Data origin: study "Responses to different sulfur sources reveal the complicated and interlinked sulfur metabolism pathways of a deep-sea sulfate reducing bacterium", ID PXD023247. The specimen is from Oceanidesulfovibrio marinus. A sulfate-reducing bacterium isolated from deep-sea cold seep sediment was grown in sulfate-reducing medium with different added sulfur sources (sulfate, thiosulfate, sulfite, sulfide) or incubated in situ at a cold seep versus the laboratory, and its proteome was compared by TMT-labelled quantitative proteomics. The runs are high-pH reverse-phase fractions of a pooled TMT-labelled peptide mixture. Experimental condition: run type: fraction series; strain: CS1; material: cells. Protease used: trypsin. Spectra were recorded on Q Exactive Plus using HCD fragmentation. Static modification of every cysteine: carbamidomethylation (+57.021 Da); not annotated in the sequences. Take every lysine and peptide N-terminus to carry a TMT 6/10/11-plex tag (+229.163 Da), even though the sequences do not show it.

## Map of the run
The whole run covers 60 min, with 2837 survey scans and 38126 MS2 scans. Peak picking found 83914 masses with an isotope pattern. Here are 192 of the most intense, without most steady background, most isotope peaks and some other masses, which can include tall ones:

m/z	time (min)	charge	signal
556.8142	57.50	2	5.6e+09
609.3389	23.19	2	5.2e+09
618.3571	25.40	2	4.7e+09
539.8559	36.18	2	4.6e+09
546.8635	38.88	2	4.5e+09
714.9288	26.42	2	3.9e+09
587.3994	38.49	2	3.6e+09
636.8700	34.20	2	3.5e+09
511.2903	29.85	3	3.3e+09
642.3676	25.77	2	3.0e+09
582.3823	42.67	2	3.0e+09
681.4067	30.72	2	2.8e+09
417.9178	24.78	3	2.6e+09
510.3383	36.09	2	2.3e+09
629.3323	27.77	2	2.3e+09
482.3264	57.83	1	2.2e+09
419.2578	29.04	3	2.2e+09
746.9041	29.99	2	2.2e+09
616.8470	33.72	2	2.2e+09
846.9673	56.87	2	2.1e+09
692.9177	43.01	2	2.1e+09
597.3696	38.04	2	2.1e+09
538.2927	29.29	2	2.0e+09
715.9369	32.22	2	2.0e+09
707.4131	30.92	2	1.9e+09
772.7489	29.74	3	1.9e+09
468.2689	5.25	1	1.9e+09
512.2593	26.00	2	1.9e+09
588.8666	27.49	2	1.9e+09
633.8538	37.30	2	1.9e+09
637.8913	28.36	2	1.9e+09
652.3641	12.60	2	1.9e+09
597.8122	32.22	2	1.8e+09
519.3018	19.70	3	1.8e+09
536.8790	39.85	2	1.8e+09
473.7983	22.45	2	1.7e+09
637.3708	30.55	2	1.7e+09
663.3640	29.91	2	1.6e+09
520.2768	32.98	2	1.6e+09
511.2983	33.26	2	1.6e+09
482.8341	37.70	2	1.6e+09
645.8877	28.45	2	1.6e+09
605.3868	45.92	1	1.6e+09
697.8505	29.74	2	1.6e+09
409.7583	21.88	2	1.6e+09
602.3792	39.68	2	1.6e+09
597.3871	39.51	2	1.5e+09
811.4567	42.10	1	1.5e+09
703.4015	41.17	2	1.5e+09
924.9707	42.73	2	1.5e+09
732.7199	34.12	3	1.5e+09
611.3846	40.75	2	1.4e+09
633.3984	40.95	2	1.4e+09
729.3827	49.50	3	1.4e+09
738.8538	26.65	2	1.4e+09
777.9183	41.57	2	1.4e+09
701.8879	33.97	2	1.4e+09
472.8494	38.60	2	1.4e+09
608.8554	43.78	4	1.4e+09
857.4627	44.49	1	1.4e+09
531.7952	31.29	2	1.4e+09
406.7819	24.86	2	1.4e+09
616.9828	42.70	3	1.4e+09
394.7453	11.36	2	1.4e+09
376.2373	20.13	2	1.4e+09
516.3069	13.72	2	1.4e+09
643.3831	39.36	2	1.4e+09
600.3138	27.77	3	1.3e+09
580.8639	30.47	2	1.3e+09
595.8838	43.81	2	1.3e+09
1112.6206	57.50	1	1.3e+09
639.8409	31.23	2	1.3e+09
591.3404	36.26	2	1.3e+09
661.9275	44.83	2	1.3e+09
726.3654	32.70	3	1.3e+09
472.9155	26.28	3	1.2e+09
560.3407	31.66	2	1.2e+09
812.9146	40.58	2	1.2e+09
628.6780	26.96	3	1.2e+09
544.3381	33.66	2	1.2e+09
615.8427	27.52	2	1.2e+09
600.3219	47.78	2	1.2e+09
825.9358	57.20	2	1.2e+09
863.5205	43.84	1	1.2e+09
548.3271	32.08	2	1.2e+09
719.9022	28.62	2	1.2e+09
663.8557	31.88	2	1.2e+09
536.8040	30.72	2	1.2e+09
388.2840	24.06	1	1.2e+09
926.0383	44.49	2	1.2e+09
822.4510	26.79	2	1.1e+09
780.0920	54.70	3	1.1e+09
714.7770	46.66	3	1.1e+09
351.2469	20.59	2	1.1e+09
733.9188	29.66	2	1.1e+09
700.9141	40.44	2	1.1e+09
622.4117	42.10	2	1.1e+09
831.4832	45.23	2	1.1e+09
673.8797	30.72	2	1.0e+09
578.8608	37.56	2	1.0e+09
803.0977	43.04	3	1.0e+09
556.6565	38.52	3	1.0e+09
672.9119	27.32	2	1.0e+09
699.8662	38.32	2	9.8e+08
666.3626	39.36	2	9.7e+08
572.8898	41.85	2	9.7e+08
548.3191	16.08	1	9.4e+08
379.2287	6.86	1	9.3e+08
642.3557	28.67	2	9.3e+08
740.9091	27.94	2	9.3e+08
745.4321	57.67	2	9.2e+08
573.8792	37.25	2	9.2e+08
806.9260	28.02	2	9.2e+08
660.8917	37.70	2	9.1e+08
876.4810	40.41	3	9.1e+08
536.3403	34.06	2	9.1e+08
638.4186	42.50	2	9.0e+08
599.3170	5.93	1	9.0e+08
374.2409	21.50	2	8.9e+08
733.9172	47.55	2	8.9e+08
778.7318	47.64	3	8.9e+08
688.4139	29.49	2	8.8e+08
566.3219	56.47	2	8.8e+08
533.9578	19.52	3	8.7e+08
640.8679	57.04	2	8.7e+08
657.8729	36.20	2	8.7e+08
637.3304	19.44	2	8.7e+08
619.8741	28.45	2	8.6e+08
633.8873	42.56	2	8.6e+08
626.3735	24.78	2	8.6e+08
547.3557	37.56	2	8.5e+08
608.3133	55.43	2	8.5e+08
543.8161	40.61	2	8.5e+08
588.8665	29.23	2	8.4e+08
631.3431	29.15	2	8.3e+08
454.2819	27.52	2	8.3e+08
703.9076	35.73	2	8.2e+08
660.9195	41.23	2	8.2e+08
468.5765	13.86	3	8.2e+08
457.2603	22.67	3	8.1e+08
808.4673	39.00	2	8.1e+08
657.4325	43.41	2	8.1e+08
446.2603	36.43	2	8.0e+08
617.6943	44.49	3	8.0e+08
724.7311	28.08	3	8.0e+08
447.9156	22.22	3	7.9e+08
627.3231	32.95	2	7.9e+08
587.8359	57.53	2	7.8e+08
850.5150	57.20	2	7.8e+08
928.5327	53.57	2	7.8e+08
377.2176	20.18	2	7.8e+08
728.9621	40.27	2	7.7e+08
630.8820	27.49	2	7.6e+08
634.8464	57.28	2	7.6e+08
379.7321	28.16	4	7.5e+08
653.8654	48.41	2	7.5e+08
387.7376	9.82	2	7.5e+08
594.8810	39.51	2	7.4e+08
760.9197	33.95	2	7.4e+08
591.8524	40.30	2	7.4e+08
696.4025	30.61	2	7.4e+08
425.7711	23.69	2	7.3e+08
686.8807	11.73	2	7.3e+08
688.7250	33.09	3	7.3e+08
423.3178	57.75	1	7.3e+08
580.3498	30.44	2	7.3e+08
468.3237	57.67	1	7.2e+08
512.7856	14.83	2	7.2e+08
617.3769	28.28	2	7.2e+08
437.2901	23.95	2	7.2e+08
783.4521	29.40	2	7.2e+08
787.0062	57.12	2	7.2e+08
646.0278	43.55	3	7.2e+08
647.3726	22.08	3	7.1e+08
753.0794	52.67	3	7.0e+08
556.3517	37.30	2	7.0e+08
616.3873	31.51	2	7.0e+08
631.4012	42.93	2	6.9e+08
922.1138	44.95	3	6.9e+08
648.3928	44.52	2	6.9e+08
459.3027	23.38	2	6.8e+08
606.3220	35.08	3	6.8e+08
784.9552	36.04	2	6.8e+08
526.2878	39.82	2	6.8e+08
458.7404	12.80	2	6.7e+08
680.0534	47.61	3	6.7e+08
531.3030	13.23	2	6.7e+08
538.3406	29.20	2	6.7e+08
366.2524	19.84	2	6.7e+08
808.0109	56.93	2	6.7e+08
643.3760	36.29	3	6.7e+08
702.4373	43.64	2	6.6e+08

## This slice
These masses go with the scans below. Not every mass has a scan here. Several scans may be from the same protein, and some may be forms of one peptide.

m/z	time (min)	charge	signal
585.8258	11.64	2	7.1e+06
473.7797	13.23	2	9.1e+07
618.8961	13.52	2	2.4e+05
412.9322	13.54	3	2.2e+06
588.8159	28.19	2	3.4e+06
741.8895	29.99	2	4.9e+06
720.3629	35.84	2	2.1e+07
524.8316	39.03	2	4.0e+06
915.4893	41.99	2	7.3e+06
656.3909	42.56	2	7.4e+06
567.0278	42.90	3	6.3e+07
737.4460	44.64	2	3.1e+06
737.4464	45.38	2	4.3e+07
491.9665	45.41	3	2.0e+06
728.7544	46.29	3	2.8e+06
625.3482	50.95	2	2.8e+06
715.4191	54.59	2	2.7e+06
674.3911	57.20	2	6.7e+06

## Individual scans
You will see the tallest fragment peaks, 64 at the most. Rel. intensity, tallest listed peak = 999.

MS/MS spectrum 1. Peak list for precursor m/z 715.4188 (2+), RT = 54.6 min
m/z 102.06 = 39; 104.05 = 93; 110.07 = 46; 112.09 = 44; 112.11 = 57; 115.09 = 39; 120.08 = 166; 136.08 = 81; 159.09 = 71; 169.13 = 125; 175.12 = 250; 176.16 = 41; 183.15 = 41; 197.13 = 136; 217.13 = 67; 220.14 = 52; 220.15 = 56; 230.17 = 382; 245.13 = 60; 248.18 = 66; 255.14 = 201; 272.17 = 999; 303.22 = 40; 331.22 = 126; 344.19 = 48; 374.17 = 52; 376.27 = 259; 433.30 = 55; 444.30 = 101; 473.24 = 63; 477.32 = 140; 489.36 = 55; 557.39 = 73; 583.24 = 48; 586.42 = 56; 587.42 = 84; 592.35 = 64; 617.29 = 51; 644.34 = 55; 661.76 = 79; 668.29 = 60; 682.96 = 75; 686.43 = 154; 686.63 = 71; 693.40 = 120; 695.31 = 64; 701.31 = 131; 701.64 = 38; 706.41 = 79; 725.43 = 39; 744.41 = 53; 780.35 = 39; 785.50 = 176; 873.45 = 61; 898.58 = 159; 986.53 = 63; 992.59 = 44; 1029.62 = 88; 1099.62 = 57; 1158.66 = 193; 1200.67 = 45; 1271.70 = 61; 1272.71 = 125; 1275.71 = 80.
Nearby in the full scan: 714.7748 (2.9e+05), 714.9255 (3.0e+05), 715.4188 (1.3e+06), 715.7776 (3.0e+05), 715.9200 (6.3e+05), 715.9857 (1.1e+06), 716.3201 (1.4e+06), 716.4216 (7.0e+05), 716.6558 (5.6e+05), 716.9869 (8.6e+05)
Leading candidate: TLLEVIMEPR [99%]
Identified fragments:
102.06	imm. E
104.05	imm. M
112.09	imm. R-17
175.12	y1
230.17	tag ion
255.14	y2-17
272.17	y2
303.22	a1
331.22	b1
444.30	b2
557.39	b3
686.43	b4
706.41	precursor-18^2
744.41	y6
785.50	b5
873.45	y7
898.58	b6
986.53	y8
1029.62	b7
1099.62	y9
1158.66	b8

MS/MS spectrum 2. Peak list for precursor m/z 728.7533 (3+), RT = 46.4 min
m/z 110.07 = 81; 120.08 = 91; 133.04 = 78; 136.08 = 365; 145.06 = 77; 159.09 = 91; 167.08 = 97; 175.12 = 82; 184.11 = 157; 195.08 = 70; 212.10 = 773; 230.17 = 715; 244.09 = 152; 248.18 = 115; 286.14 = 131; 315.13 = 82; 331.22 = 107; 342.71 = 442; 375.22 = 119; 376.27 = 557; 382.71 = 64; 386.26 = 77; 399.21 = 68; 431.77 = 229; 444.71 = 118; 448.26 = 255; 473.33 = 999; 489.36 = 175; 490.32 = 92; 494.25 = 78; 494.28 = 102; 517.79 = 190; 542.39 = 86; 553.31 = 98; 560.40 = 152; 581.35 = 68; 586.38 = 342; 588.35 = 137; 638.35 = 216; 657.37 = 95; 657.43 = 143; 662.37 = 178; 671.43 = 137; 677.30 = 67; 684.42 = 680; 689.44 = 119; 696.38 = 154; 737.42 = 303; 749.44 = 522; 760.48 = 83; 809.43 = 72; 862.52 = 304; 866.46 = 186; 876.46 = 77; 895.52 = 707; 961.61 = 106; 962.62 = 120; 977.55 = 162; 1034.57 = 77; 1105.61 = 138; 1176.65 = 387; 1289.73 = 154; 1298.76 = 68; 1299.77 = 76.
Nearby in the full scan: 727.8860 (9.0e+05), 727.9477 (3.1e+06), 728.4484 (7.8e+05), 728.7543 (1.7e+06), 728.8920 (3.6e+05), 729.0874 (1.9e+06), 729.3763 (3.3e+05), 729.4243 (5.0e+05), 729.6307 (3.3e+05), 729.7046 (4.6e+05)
Leading candidate: SLGVYLN[Deamidated]GAAIPNPNPK [99%]
Identified fragments:
136.08	imm. Y
184.11	internal PN-28
212.10	internal PN
230.17	tag ion
244.09	internal N[Deamidated]GA
286.14	internal LN[Deamidated]G
315.13	internal N[Deamidated]GAA
342.71	y4^2
376.27	y1
448.26	y6^2
473.33	y2
586.38	b4
684.42	y4
749.44	b5
862.52	b6
895.52	y6
977.55	b7
1034.57	b8
1105.61	b9
1176.65	b10
1289.73	b11

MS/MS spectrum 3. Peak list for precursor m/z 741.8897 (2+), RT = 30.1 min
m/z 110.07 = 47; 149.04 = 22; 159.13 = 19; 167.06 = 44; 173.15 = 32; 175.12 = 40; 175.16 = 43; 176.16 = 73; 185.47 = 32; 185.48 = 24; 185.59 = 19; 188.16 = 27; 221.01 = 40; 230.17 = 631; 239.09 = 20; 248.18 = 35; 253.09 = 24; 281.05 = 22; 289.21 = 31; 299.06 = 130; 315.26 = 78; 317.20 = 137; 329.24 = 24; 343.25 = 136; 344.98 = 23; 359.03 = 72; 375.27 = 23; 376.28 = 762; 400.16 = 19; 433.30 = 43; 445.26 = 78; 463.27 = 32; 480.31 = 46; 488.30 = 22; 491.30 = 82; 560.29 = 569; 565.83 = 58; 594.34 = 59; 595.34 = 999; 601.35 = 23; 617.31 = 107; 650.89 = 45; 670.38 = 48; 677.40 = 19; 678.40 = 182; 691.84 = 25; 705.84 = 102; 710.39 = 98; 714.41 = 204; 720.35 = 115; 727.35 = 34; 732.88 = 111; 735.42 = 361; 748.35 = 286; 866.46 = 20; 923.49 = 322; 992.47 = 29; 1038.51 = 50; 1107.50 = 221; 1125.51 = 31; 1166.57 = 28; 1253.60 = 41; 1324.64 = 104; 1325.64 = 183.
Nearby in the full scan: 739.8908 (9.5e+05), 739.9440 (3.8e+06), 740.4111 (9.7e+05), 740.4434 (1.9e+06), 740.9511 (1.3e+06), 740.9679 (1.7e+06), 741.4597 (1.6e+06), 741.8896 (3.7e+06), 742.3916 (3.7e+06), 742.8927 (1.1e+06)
Leading candidate: SQDGMPFDK [99%]
Identified fragments:
230.17	tag ion
289.21	a1
317.20	b1
376.28	y1
445.26	b2
491.30	y2
560.29	b3
617.31	b4
720.35	a5
732.88	precursor-18^2
735.42	y4
748.35	b5
866.46	y5
923.49	y6
992.47	b7
1038.51	y7
1107.50	b8
1166.57	y8

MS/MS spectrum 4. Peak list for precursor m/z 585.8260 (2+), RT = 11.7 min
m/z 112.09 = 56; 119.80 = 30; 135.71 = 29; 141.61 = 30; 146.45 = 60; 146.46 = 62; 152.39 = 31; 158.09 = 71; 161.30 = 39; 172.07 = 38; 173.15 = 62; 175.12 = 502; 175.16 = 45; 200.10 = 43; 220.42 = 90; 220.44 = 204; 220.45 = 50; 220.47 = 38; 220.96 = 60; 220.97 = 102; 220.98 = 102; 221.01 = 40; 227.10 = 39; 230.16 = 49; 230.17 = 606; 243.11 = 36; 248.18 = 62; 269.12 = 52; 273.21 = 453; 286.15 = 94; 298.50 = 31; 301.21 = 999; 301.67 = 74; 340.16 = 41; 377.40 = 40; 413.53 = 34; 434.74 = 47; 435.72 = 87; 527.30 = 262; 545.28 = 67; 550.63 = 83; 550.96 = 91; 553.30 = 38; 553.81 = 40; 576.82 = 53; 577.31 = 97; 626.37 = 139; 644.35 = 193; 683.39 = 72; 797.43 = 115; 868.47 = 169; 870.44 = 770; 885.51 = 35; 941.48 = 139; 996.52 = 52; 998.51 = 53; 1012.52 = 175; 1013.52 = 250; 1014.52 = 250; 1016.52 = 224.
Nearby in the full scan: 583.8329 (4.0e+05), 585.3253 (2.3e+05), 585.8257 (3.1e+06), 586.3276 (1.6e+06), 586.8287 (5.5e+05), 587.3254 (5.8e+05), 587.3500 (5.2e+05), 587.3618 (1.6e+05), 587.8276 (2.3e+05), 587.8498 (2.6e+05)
Leading candidate: APEVGNAQR [99%]
Identified fragments:
112.09	imm. R-17
158.09	y1-17
172.07	internal GN
175.12	y1
200.10	internal AQ
227.10	internal PE
230.17	tag ion
243.11	internal GNA
273.21	a1
286.15	y2-17
301.21	b1
435.72	y8^2
527.30	b3
545.28	y5
576.82	precursor-18^2
577.31	precursor-17^2
626.37	b4
644.35	y6
683.39	b5
797.43	b6
868.47	b7
870.44	y8
996.52	b8

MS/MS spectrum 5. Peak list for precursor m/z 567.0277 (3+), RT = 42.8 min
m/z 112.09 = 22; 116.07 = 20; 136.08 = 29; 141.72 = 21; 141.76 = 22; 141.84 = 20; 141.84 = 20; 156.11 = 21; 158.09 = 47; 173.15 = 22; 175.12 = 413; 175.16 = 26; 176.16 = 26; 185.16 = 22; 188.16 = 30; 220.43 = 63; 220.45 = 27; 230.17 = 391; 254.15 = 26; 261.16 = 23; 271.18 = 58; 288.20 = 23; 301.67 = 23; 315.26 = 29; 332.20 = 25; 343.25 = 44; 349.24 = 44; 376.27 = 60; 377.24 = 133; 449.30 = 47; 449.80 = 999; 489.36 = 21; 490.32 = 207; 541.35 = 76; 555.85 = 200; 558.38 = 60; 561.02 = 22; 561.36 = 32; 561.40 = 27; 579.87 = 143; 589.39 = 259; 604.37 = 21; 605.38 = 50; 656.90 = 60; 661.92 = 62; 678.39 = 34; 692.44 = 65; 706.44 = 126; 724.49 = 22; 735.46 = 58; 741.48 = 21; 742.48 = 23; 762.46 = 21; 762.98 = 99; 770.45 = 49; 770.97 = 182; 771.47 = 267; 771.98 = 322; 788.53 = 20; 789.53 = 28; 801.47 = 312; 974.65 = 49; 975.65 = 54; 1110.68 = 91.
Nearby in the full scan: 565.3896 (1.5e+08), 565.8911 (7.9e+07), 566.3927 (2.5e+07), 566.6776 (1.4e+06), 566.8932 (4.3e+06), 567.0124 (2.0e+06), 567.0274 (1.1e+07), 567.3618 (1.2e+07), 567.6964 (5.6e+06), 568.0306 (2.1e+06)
Leading candidate: FLVPDKPGVLR [99%]
Identified fragments:
112.09	imm. R-17
158.09	y1-17
175.12	y1
230.17	tag ion
254.15	internal PGV
271.18	y5^2
288.20	y2
349.24	a1
377.24	b1
449.80	y6^2
490.32	b2
541.35	y5
555.85	y8^2
561.02	precursor-18^3
561.36	precursor-17^3
561.40	a3
579.87	b6^2
589.39	b3
605.38	y9^2
656.90	b8^2
661.92	y10^2
706.44	b9^2
762.98	b10^2
801.47	b5
1110.68	y8

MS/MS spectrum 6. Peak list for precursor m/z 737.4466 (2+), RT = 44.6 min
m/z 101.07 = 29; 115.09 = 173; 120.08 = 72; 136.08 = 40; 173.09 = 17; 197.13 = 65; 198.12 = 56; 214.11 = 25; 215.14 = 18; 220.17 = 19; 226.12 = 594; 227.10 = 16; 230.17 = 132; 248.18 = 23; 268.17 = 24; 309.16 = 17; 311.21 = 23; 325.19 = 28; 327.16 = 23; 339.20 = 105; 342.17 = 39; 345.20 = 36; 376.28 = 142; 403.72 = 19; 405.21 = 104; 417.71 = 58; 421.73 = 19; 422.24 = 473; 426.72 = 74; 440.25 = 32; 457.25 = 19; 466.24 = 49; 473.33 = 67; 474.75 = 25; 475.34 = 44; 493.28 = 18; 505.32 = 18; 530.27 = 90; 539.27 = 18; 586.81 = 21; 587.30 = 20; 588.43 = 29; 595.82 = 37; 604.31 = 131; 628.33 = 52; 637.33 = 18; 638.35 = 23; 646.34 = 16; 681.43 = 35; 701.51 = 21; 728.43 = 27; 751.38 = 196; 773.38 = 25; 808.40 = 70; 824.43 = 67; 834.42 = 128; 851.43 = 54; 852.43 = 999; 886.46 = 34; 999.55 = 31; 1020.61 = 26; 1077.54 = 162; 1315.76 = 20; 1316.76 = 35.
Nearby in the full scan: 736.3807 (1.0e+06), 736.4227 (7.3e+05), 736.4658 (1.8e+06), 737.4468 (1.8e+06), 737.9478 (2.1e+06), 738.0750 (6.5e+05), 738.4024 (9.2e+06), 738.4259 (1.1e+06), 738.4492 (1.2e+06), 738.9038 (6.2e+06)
Leading candidate: N[Deamidated]GQGWLIVK [90%]
Identified fragments:
101.07	imm. Q
230.17	tag ion
345.20	b1
376.28	y1
475.34	y2
587.30	b4
588.43	y3
701.51	y4
728.43	precursor-18^2
773.38	b5
886.46	b6
999.55	b7

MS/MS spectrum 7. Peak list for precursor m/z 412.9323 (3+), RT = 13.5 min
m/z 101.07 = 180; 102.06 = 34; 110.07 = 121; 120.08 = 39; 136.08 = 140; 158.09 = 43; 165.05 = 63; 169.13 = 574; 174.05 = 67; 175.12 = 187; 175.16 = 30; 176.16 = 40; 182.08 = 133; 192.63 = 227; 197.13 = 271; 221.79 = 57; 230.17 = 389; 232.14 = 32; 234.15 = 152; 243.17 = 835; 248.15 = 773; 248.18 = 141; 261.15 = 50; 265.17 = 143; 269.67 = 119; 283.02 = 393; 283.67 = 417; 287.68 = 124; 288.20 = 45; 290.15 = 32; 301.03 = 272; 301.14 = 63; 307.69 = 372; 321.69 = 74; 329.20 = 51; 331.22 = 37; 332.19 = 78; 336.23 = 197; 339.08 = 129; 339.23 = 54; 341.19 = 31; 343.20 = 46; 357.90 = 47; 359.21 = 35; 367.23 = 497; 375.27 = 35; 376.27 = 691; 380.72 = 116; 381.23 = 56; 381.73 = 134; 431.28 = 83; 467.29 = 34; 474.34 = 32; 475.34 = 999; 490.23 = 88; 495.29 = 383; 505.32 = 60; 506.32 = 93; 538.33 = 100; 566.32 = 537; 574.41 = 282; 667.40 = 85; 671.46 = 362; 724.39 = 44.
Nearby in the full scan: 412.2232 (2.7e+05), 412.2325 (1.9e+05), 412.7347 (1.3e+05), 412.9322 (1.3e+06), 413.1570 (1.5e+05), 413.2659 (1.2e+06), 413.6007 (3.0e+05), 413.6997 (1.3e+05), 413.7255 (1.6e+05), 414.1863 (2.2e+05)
Leading candidate: HQAPVVK [99%]
Identified fragments:
101.07	imm. Q
110.07	imm. H
169.13	internal PV-28
197.13	internal PV
230.17	tag ion
248.15	b2^2
283.67	b3^2
332.19	b4^2
336.23	y4^2
339.23	a1
367.23	b1
376.27	y1
381.73	b5^2
467.29	a2
475.34	y2
495.29	b2
538.33	a3
566.32	b3
574.41	y3
671.46	y4

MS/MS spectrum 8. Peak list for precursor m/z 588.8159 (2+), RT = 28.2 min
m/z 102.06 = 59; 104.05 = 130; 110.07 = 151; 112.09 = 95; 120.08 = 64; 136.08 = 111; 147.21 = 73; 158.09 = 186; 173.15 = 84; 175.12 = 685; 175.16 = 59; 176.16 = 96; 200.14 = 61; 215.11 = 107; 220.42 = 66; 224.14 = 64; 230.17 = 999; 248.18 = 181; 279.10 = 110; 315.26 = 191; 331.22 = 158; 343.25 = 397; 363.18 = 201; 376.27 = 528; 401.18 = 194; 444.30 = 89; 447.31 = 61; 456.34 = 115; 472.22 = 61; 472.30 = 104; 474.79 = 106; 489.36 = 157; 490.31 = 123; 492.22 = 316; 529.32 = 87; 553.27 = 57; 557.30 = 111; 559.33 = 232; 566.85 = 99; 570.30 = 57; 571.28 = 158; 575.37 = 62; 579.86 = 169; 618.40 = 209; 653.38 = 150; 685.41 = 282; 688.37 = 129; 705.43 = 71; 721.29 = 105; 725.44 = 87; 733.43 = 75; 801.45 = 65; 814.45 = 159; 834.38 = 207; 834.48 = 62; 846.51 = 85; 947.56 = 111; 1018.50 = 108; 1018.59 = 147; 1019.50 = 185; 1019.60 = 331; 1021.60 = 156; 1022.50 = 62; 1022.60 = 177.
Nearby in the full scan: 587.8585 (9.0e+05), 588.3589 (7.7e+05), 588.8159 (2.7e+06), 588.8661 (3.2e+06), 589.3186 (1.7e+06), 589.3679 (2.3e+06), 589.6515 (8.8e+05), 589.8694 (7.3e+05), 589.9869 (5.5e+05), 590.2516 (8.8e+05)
Leading candidate: ILGGDEMGR [98%]
Identified fragments:
102.06	imm. E
104.05	imm. M
112.09	imm. R-17
158.09	y1-17
175.12	y1
215.11	y2-17
230.17	tag ion
315.26	a1
343.25	b1
363.18	y3
456.34	b2
492.22	y4
685.41	b5
721.29	y7
814.45	b6
834.38	y8

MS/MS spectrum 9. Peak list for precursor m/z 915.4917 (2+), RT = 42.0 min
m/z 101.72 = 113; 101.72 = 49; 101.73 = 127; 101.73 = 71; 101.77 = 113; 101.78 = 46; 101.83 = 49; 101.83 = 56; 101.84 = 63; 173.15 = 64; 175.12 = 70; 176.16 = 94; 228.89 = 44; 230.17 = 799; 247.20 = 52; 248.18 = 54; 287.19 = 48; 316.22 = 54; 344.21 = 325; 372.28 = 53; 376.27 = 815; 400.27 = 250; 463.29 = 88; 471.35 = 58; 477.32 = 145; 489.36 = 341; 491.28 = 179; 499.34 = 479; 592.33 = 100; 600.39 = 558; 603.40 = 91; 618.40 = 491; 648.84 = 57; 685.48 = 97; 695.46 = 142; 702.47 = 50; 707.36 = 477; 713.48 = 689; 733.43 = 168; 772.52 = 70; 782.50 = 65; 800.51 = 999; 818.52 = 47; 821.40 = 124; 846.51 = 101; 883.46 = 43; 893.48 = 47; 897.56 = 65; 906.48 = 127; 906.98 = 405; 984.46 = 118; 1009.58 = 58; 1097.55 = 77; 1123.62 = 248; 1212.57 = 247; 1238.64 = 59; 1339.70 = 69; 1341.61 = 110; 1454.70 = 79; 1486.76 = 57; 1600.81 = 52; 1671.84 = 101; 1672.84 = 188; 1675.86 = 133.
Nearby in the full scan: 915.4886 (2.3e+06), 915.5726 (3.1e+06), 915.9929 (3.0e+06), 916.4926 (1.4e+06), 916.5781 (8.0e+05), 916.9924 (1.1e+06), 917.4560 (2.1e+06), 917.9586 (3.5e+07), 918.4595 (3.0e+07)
Leading candidate: NFTDNYIDEIK [99%]
Identified fragments:
230.17	tag ion
316.22	a1
344.21	b1
376.27	y1
463.29	a2
471.35	y2-18
489.36	y2
491.28	b2
592.33	b3
600.39	y3-18
618.40	y3
707.36	b4
733.43	y4
821.40	b5
846.51	y5
906.48	precursor-18^2
906.98	precursor-17^2
984.46	b6
1009.58	y6
1097.55	b7
1123.62	y7
1212.57	b8
1238.64	y8
1339.70	y9
1341.61	b9
1454.70	b10
1486.76	y10

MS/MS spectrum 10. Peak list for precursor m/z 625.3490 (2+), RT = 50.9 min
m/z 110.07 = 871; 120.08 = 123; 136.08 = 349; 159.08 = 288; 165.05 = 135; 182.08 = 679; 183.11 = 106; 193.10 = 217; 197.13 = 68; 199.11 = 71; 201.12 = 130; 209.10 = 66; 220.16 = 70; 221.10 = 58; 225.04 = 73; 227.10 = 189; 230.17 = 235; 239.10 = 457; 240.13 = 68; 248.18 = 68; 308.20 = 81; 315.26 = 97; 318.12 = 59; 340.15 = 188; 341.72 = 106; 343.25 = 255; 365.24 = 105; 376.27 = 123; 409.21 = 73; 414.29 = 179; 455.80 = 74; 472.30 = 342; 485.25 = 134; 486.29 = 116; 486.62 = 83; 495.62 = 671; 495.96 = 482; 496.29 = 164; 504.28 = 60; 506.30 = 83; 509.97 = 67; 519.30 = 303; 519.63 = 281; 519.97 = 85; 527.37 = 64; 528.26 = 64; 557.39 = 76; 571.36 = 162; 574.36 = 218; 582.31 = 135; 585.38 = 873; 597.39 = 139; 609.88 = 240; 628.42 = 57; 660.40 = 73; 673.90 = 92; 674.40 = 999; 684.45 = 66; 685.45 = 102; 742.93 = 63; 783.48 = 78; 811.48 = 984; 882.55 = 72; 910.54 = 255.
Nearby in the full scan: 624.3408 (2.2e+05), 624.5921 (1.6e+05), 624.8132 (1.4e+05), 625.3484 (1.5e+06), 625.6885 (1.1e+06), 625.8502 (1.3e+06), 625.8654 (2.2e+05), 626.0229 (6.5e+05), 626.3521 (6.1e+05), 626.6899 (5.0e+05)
Leading candidate: IELPEVTGY [99%]
Identified fragments:
136.08	imm. Y
182.08	y1
230.17	tag ion
239.10	y2
315.26	a1
340.15	y3
343.25	b1
472.30	b2
557.39	a3
585.38	b3
783.48	a5
811.48	b5
882.55	a6
910.54	b6

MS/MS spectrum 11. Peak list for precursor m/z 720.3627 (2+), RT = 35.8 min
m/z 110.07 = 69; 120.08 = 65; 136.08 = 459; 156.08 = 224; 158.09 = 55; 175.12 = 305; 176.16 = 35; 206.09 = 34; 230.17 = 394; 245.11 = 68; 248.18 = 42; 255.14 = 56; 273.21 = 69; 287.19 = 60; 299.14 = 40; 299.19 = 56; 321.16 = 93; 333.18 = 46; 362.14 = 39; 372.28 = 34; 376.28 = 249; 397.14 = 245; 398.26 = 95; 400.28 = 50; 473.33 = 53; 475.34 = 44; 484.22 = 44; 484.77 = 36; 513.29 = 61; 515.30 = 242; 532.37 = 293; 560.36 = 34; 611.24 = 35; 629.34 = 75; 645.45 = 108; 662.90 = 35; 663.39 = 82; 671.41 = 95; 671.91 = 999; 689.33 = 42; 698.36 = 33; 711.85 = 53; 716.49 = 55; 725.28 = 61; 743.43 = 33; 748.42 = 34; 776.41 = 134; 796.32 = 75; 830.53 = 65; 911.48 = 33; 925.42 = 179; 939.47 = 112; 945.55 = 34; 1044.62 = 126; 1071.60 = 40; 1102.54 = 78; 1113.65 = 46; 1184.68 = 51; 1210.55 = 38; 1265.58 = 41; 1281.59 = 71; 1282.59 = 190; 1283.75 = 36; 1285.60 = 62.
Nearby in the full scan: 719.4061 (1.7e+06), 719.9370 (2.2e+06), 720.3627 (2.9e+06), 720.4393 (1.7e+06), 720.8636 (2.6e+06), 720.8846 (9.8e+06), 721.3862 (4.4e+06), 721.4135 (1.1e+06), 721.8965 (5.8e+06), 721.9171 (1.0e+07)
Leading candidate: GIDNFYYYR [99%]
Identified fragments:
120.08	imm. F
136.08	imm. Y
158.09	y1-17
175.12	y1
230.17	tag ion
287.19	b1
321.16	y2-17
372.28	a2
400.28	b2
484.22	y3-17
515.30	b3
629.34	b4
711.85	precursor-17^2
748.42	a5
776.41	b5
911.48	a6
925.42	y6
939.47	b6
1102.54	b7

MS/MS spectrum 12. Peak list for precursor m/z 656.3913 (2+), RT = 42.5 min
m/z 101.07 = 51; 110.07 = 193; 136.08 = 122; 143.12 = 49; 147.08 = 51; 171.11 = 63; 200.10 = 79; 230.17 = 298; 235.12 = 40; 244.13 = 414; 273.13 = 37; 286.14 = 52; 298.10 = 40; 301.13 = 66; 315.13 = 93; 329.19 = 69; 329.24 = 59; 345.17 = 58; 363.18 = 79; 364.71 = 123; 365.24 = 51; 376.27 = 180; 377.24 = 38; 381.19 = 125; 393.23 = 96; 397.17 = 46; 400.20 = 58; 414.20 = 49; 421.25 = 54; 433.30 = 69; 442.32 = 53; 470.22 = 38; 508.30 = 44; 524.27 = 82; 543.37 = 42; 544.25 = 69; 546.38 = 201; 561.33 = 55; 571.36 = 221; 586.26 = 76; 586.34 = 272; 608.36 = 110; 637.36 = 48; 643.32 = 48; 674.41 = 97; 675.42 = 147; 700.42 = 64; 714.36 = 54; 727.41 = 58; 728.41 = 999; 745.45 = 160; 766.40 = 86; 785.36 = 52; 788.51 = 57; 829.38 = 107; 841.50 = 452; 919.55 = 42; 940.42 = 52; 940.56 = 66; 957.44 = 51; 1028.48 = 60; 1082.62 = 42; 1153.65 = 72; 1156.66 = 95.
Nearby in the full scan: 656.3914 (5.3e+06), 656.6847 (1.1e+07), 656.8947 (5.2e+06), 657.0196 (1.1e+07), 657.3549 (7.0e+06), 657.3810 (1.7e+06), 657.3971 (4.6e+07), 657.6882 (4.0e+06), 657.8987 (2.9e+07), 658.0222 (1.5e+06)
Leading candidate: YMLELGK [99%]
Identified fragments:
136.08	imm. Y
230.17	tag ion
365.24	a1
376.27	y1
393.23	b1
433.30	y2
524.27	b2
546.38	y3
637.36	b3
675.42	y4
766.40	b4
788.51	y5
919.55	y6

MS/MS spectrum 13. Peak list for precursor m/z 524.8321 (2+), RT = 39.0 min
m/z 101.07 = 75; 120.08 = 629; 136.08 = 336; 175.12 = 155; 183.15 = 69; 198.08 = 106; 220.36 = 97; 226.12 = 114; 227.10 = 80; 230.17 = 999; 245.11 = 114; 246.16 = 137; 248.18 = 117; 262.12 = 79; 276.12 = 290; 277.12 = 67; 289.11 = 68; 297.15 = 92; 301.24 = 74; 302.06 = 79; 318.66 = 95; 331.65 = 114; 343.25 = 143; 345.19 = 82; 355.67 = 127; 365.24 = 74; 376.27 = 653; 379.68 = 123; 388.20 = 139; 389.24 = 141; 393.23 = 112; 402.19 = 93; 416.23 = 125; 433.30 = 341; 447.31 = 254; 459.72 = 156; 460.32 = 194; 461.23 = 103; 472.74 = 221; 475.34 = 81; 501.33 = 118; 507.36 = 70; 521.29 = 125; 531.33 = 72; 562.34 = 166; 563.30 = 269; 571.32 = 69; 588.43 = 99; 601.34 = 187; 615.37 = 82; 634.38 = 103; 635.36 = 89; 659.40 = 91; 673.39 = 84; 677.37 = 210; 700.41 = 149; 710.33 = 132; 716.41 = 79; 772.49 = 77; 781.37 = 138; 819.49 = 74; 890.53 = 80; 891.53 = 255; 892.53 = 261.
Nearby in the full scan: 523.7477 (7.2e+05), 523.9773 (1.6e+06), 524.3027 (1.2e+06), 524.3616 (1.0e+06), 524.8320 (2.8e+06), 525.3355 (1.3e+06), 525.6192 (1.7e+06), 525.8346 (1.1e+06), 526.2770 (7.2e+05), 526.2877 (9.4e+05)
Leading candidate: unidentified

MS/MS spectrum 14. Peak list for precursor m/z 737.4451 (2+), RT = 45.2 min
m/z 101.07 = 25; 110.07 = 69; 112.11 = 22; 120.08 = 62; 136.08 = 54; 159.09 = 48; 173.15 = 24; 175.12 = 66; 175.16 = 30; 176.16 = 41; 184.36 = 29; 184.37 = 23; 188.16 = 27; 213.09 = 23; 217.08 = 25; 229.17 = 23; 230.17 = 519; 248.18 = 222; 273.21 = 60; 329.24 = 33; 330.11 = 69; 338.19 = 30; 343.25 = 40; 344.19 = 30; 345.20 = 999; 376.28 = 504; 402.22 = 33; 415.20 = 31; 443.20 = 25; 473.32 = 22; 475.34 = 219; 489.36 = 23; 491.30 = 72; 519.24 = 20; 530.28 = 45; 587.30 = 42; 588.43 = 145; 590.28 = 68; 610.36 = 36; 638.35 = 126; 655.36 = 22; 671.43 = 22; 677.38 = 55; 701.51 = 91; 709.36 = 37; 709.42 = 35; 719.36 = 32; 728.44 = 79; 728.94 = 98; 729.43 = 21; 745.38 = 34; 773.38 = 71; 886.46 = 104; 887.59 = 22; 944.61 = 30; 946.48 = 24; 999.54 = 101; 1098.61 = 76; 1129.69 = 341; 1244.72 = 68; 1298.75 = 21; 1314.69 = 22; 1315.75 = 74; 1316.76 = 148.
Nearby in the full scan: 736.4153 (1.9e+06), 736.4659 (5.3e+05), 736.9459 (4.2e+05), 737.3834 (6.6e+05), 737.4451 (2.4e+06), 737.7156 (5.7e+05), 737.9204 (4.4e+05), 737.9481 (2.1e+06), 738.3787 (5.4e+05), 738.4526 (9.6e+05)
The same precursor as scan 6. Recurring here: that scan's b4, b5, b6, b7, y1, y2, y3 and y4.
Leading candidate: N[Deamidated]GQGWLIVK [99%]
Identified fragments:
101.07	imm. Q
159.09	imm. W
230.17	tag ion
345.20	b1
376.28	y1
402.22	b2
475.34	y2
530.28	b3
587.30	b4
588.43	y3
701.51	y4
728.44	precursor-18^2
728.94	precursor-17^2
745.38	a5
773.38	b5
886.46	b6
887.59	y5
944.61	y6
999.54	b7
1098.61	b8
1129.69	y8

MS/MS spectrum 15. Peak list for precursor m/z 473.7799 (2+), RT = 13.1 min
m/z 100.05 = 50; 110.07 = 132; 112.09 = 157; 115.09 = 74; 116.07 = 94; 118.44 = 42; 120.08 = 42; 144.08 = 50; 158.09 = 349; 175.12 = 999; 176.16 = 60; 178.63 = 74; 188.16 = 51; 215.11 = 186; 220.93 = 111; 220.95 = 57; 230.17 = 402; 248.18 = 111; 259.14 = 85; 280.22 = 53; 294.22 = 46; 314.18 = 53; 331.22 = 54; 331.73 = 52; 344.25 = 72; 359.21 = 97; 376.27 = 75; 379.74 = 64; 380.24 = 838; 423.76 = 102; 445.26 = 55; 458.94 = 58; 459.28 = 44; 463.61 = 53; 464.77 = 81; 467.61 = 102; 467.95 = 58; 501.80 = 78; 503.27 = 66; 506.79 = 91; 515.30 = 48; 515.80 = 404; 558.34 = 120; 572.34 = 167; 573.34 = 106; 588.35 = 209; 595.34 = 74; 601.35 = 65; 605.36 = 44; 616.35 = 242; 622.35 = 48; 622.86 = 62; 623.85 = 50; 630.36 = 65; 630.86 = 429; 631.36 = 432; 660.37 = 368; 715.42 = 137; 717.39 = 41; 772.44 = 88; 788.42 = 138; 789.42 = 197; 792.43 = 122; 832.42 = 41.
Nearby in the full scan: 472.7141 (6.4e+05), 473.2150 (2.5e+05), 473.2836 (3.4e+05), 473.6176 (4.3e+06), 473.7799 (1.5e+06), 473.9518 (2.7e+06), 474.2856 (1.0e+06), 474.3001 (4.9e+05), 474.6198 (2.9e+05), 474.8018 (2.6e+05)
Leading candidate: ESGIVGR [55%]
Identified fragments:
112.09	imm. R-17
158.09	y1-17
175.12	y1
215.11	y2-17
230.17	tag ion
314.18	y3-17
331.22	a1
359.21	b1
464.77	precursor-18^2
503.27	b3
588.35	y6
616.35	b4
715.42	b5
772.44	b6

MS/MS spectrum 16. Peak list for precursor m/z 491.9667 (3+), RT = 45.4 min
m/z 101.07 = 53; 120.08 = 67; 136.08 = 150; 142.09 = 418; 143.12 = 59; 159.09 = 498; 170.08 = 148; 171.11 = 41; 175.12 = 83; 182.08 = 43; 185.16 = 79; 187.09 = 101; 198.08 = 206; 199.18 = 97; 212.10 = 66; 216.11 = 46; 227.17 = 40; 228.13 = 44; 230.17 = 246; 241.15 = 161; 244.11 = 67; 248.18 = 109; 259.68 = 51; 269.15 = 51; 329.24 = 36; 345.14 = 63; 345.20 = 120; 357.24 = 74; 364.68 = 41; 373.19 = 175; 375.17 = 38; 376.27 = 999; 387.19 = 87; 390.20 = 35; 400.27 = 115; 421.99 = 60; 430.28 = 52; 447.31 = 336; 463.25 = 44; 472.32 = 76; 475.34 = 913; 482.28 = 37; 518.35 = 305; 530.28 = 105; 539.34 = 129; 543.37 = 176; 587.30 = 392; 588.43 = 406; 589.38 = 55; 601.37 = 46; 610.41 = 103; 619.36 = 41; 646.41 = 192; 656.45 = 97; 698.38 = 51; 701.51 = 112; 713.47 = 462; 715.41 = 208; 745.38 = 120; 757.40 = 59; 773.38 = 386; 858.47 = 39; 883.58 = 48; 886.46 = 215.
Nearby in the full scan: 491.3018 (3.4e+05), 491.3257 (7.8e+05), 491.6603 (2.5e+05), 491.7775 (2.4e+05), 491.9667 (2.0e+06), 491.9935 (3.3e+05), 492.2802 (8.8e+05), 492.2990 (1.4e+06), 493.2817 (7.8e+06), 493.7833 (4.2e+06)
The same neutral mass as scan 6, at another charge. Shared peaks include scan 6's b1, b4, b5, b6, y1, y2, y3 and y4.
Leading candidate: N[Deamidated]GQGWLIVK [99%]
Identified fragments:
101.07	imm. Q
159.09	imm. W
199.18	internal LI-28
216.11	internal GW-28
227.17	internal LI
230.17	tag ion
244.11	internal GW
345.20	b1
376.27	y1
475.34	y2
530.28	b3
587.30	b4
588.43	y3
701.51	y4
745.38	a5
773.38	b5
858.47	a6
886.46	b6

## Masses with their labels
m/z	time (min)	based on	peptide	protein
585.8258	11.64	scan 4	APEVGNAQR	histidine kinase (A0A6P1ZE84)
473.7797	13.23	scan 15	ESGIVGR (uncertain)	SnoaL-like domain-containing protein (A0A6P1ZIA6), if the peptide is right
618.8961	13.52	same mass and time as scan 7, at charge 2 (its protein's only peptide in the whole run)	HQAPVVK	der (rests on one peptide)
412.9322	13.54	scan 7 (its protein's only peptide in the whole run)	HQAPVVK	der (rests on one peptide)
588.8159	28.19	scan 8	ILGGDEMGR	glgX
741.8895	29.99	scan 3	SQDGMPFDK	Homoserine dehydrogenase (A0ABX6NFR6)
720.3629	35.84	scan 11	GIDNFYYYR	glgX
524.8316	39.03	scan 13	unassigned	-
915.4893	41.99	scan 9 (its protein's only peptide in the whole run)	NFTDNYIDEIK	Uncharacterized protein (A0A6P1ZD50) (rests on one peptide)
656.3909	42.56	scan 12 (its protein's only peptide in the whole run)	YMLELGK	ABC transporter substrate-binding protein (A0A6P1ZBF7) (rests on one peptide)
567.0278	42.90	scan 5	FLVPDKPGVLR	Homoserine dehydrogenase (A0ABX6NFR6)
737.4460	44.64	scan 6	N[Deamidated]GQGWLIVK	SnoaL-like domain-containing protein (A0A6P1ZIA6)
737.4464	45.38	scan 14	N[Deamidated]GQGWLIVK	SnoaL-like domain-containing protein (A0A6P1ZIA6)
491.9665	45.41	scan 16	N[Deamidated]GQGWLIVK	SnoaL-like domain-containing protein (A0A6P1ZIA6)
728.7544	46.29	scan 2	SLGVYLN[Deamidated]GAAIPNPNPK	glgX
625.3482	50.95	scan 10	IELPEVTGY	glgX
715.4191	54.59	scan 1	TLLEVIMEPR	histidine kinase (A0A6P1ZE84)
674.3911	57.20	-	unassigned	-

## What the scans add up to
- Scans 1 and 4: 2 peptides of histidine kinase (DQK91_16105, A0A6P1ZE84). These scans cover residues 290-299 and 535-543 of its 598 residues.
- Scans 2, 8, 10 and 11: 4 peptides of Glycogen debranching enzyme GlgX (glgX, A0A6P1ZEC9). These scans cover residues 46-54, 287-295, 521-529 and 614-630 of its 700 residues.
- Scans 3 and 5: 2 peptides of Homoserine dehydrogenase (E8L03_09420, A0ABX6NFR6). These scans cover residues 204-212 and 386-396 of its 462 residues.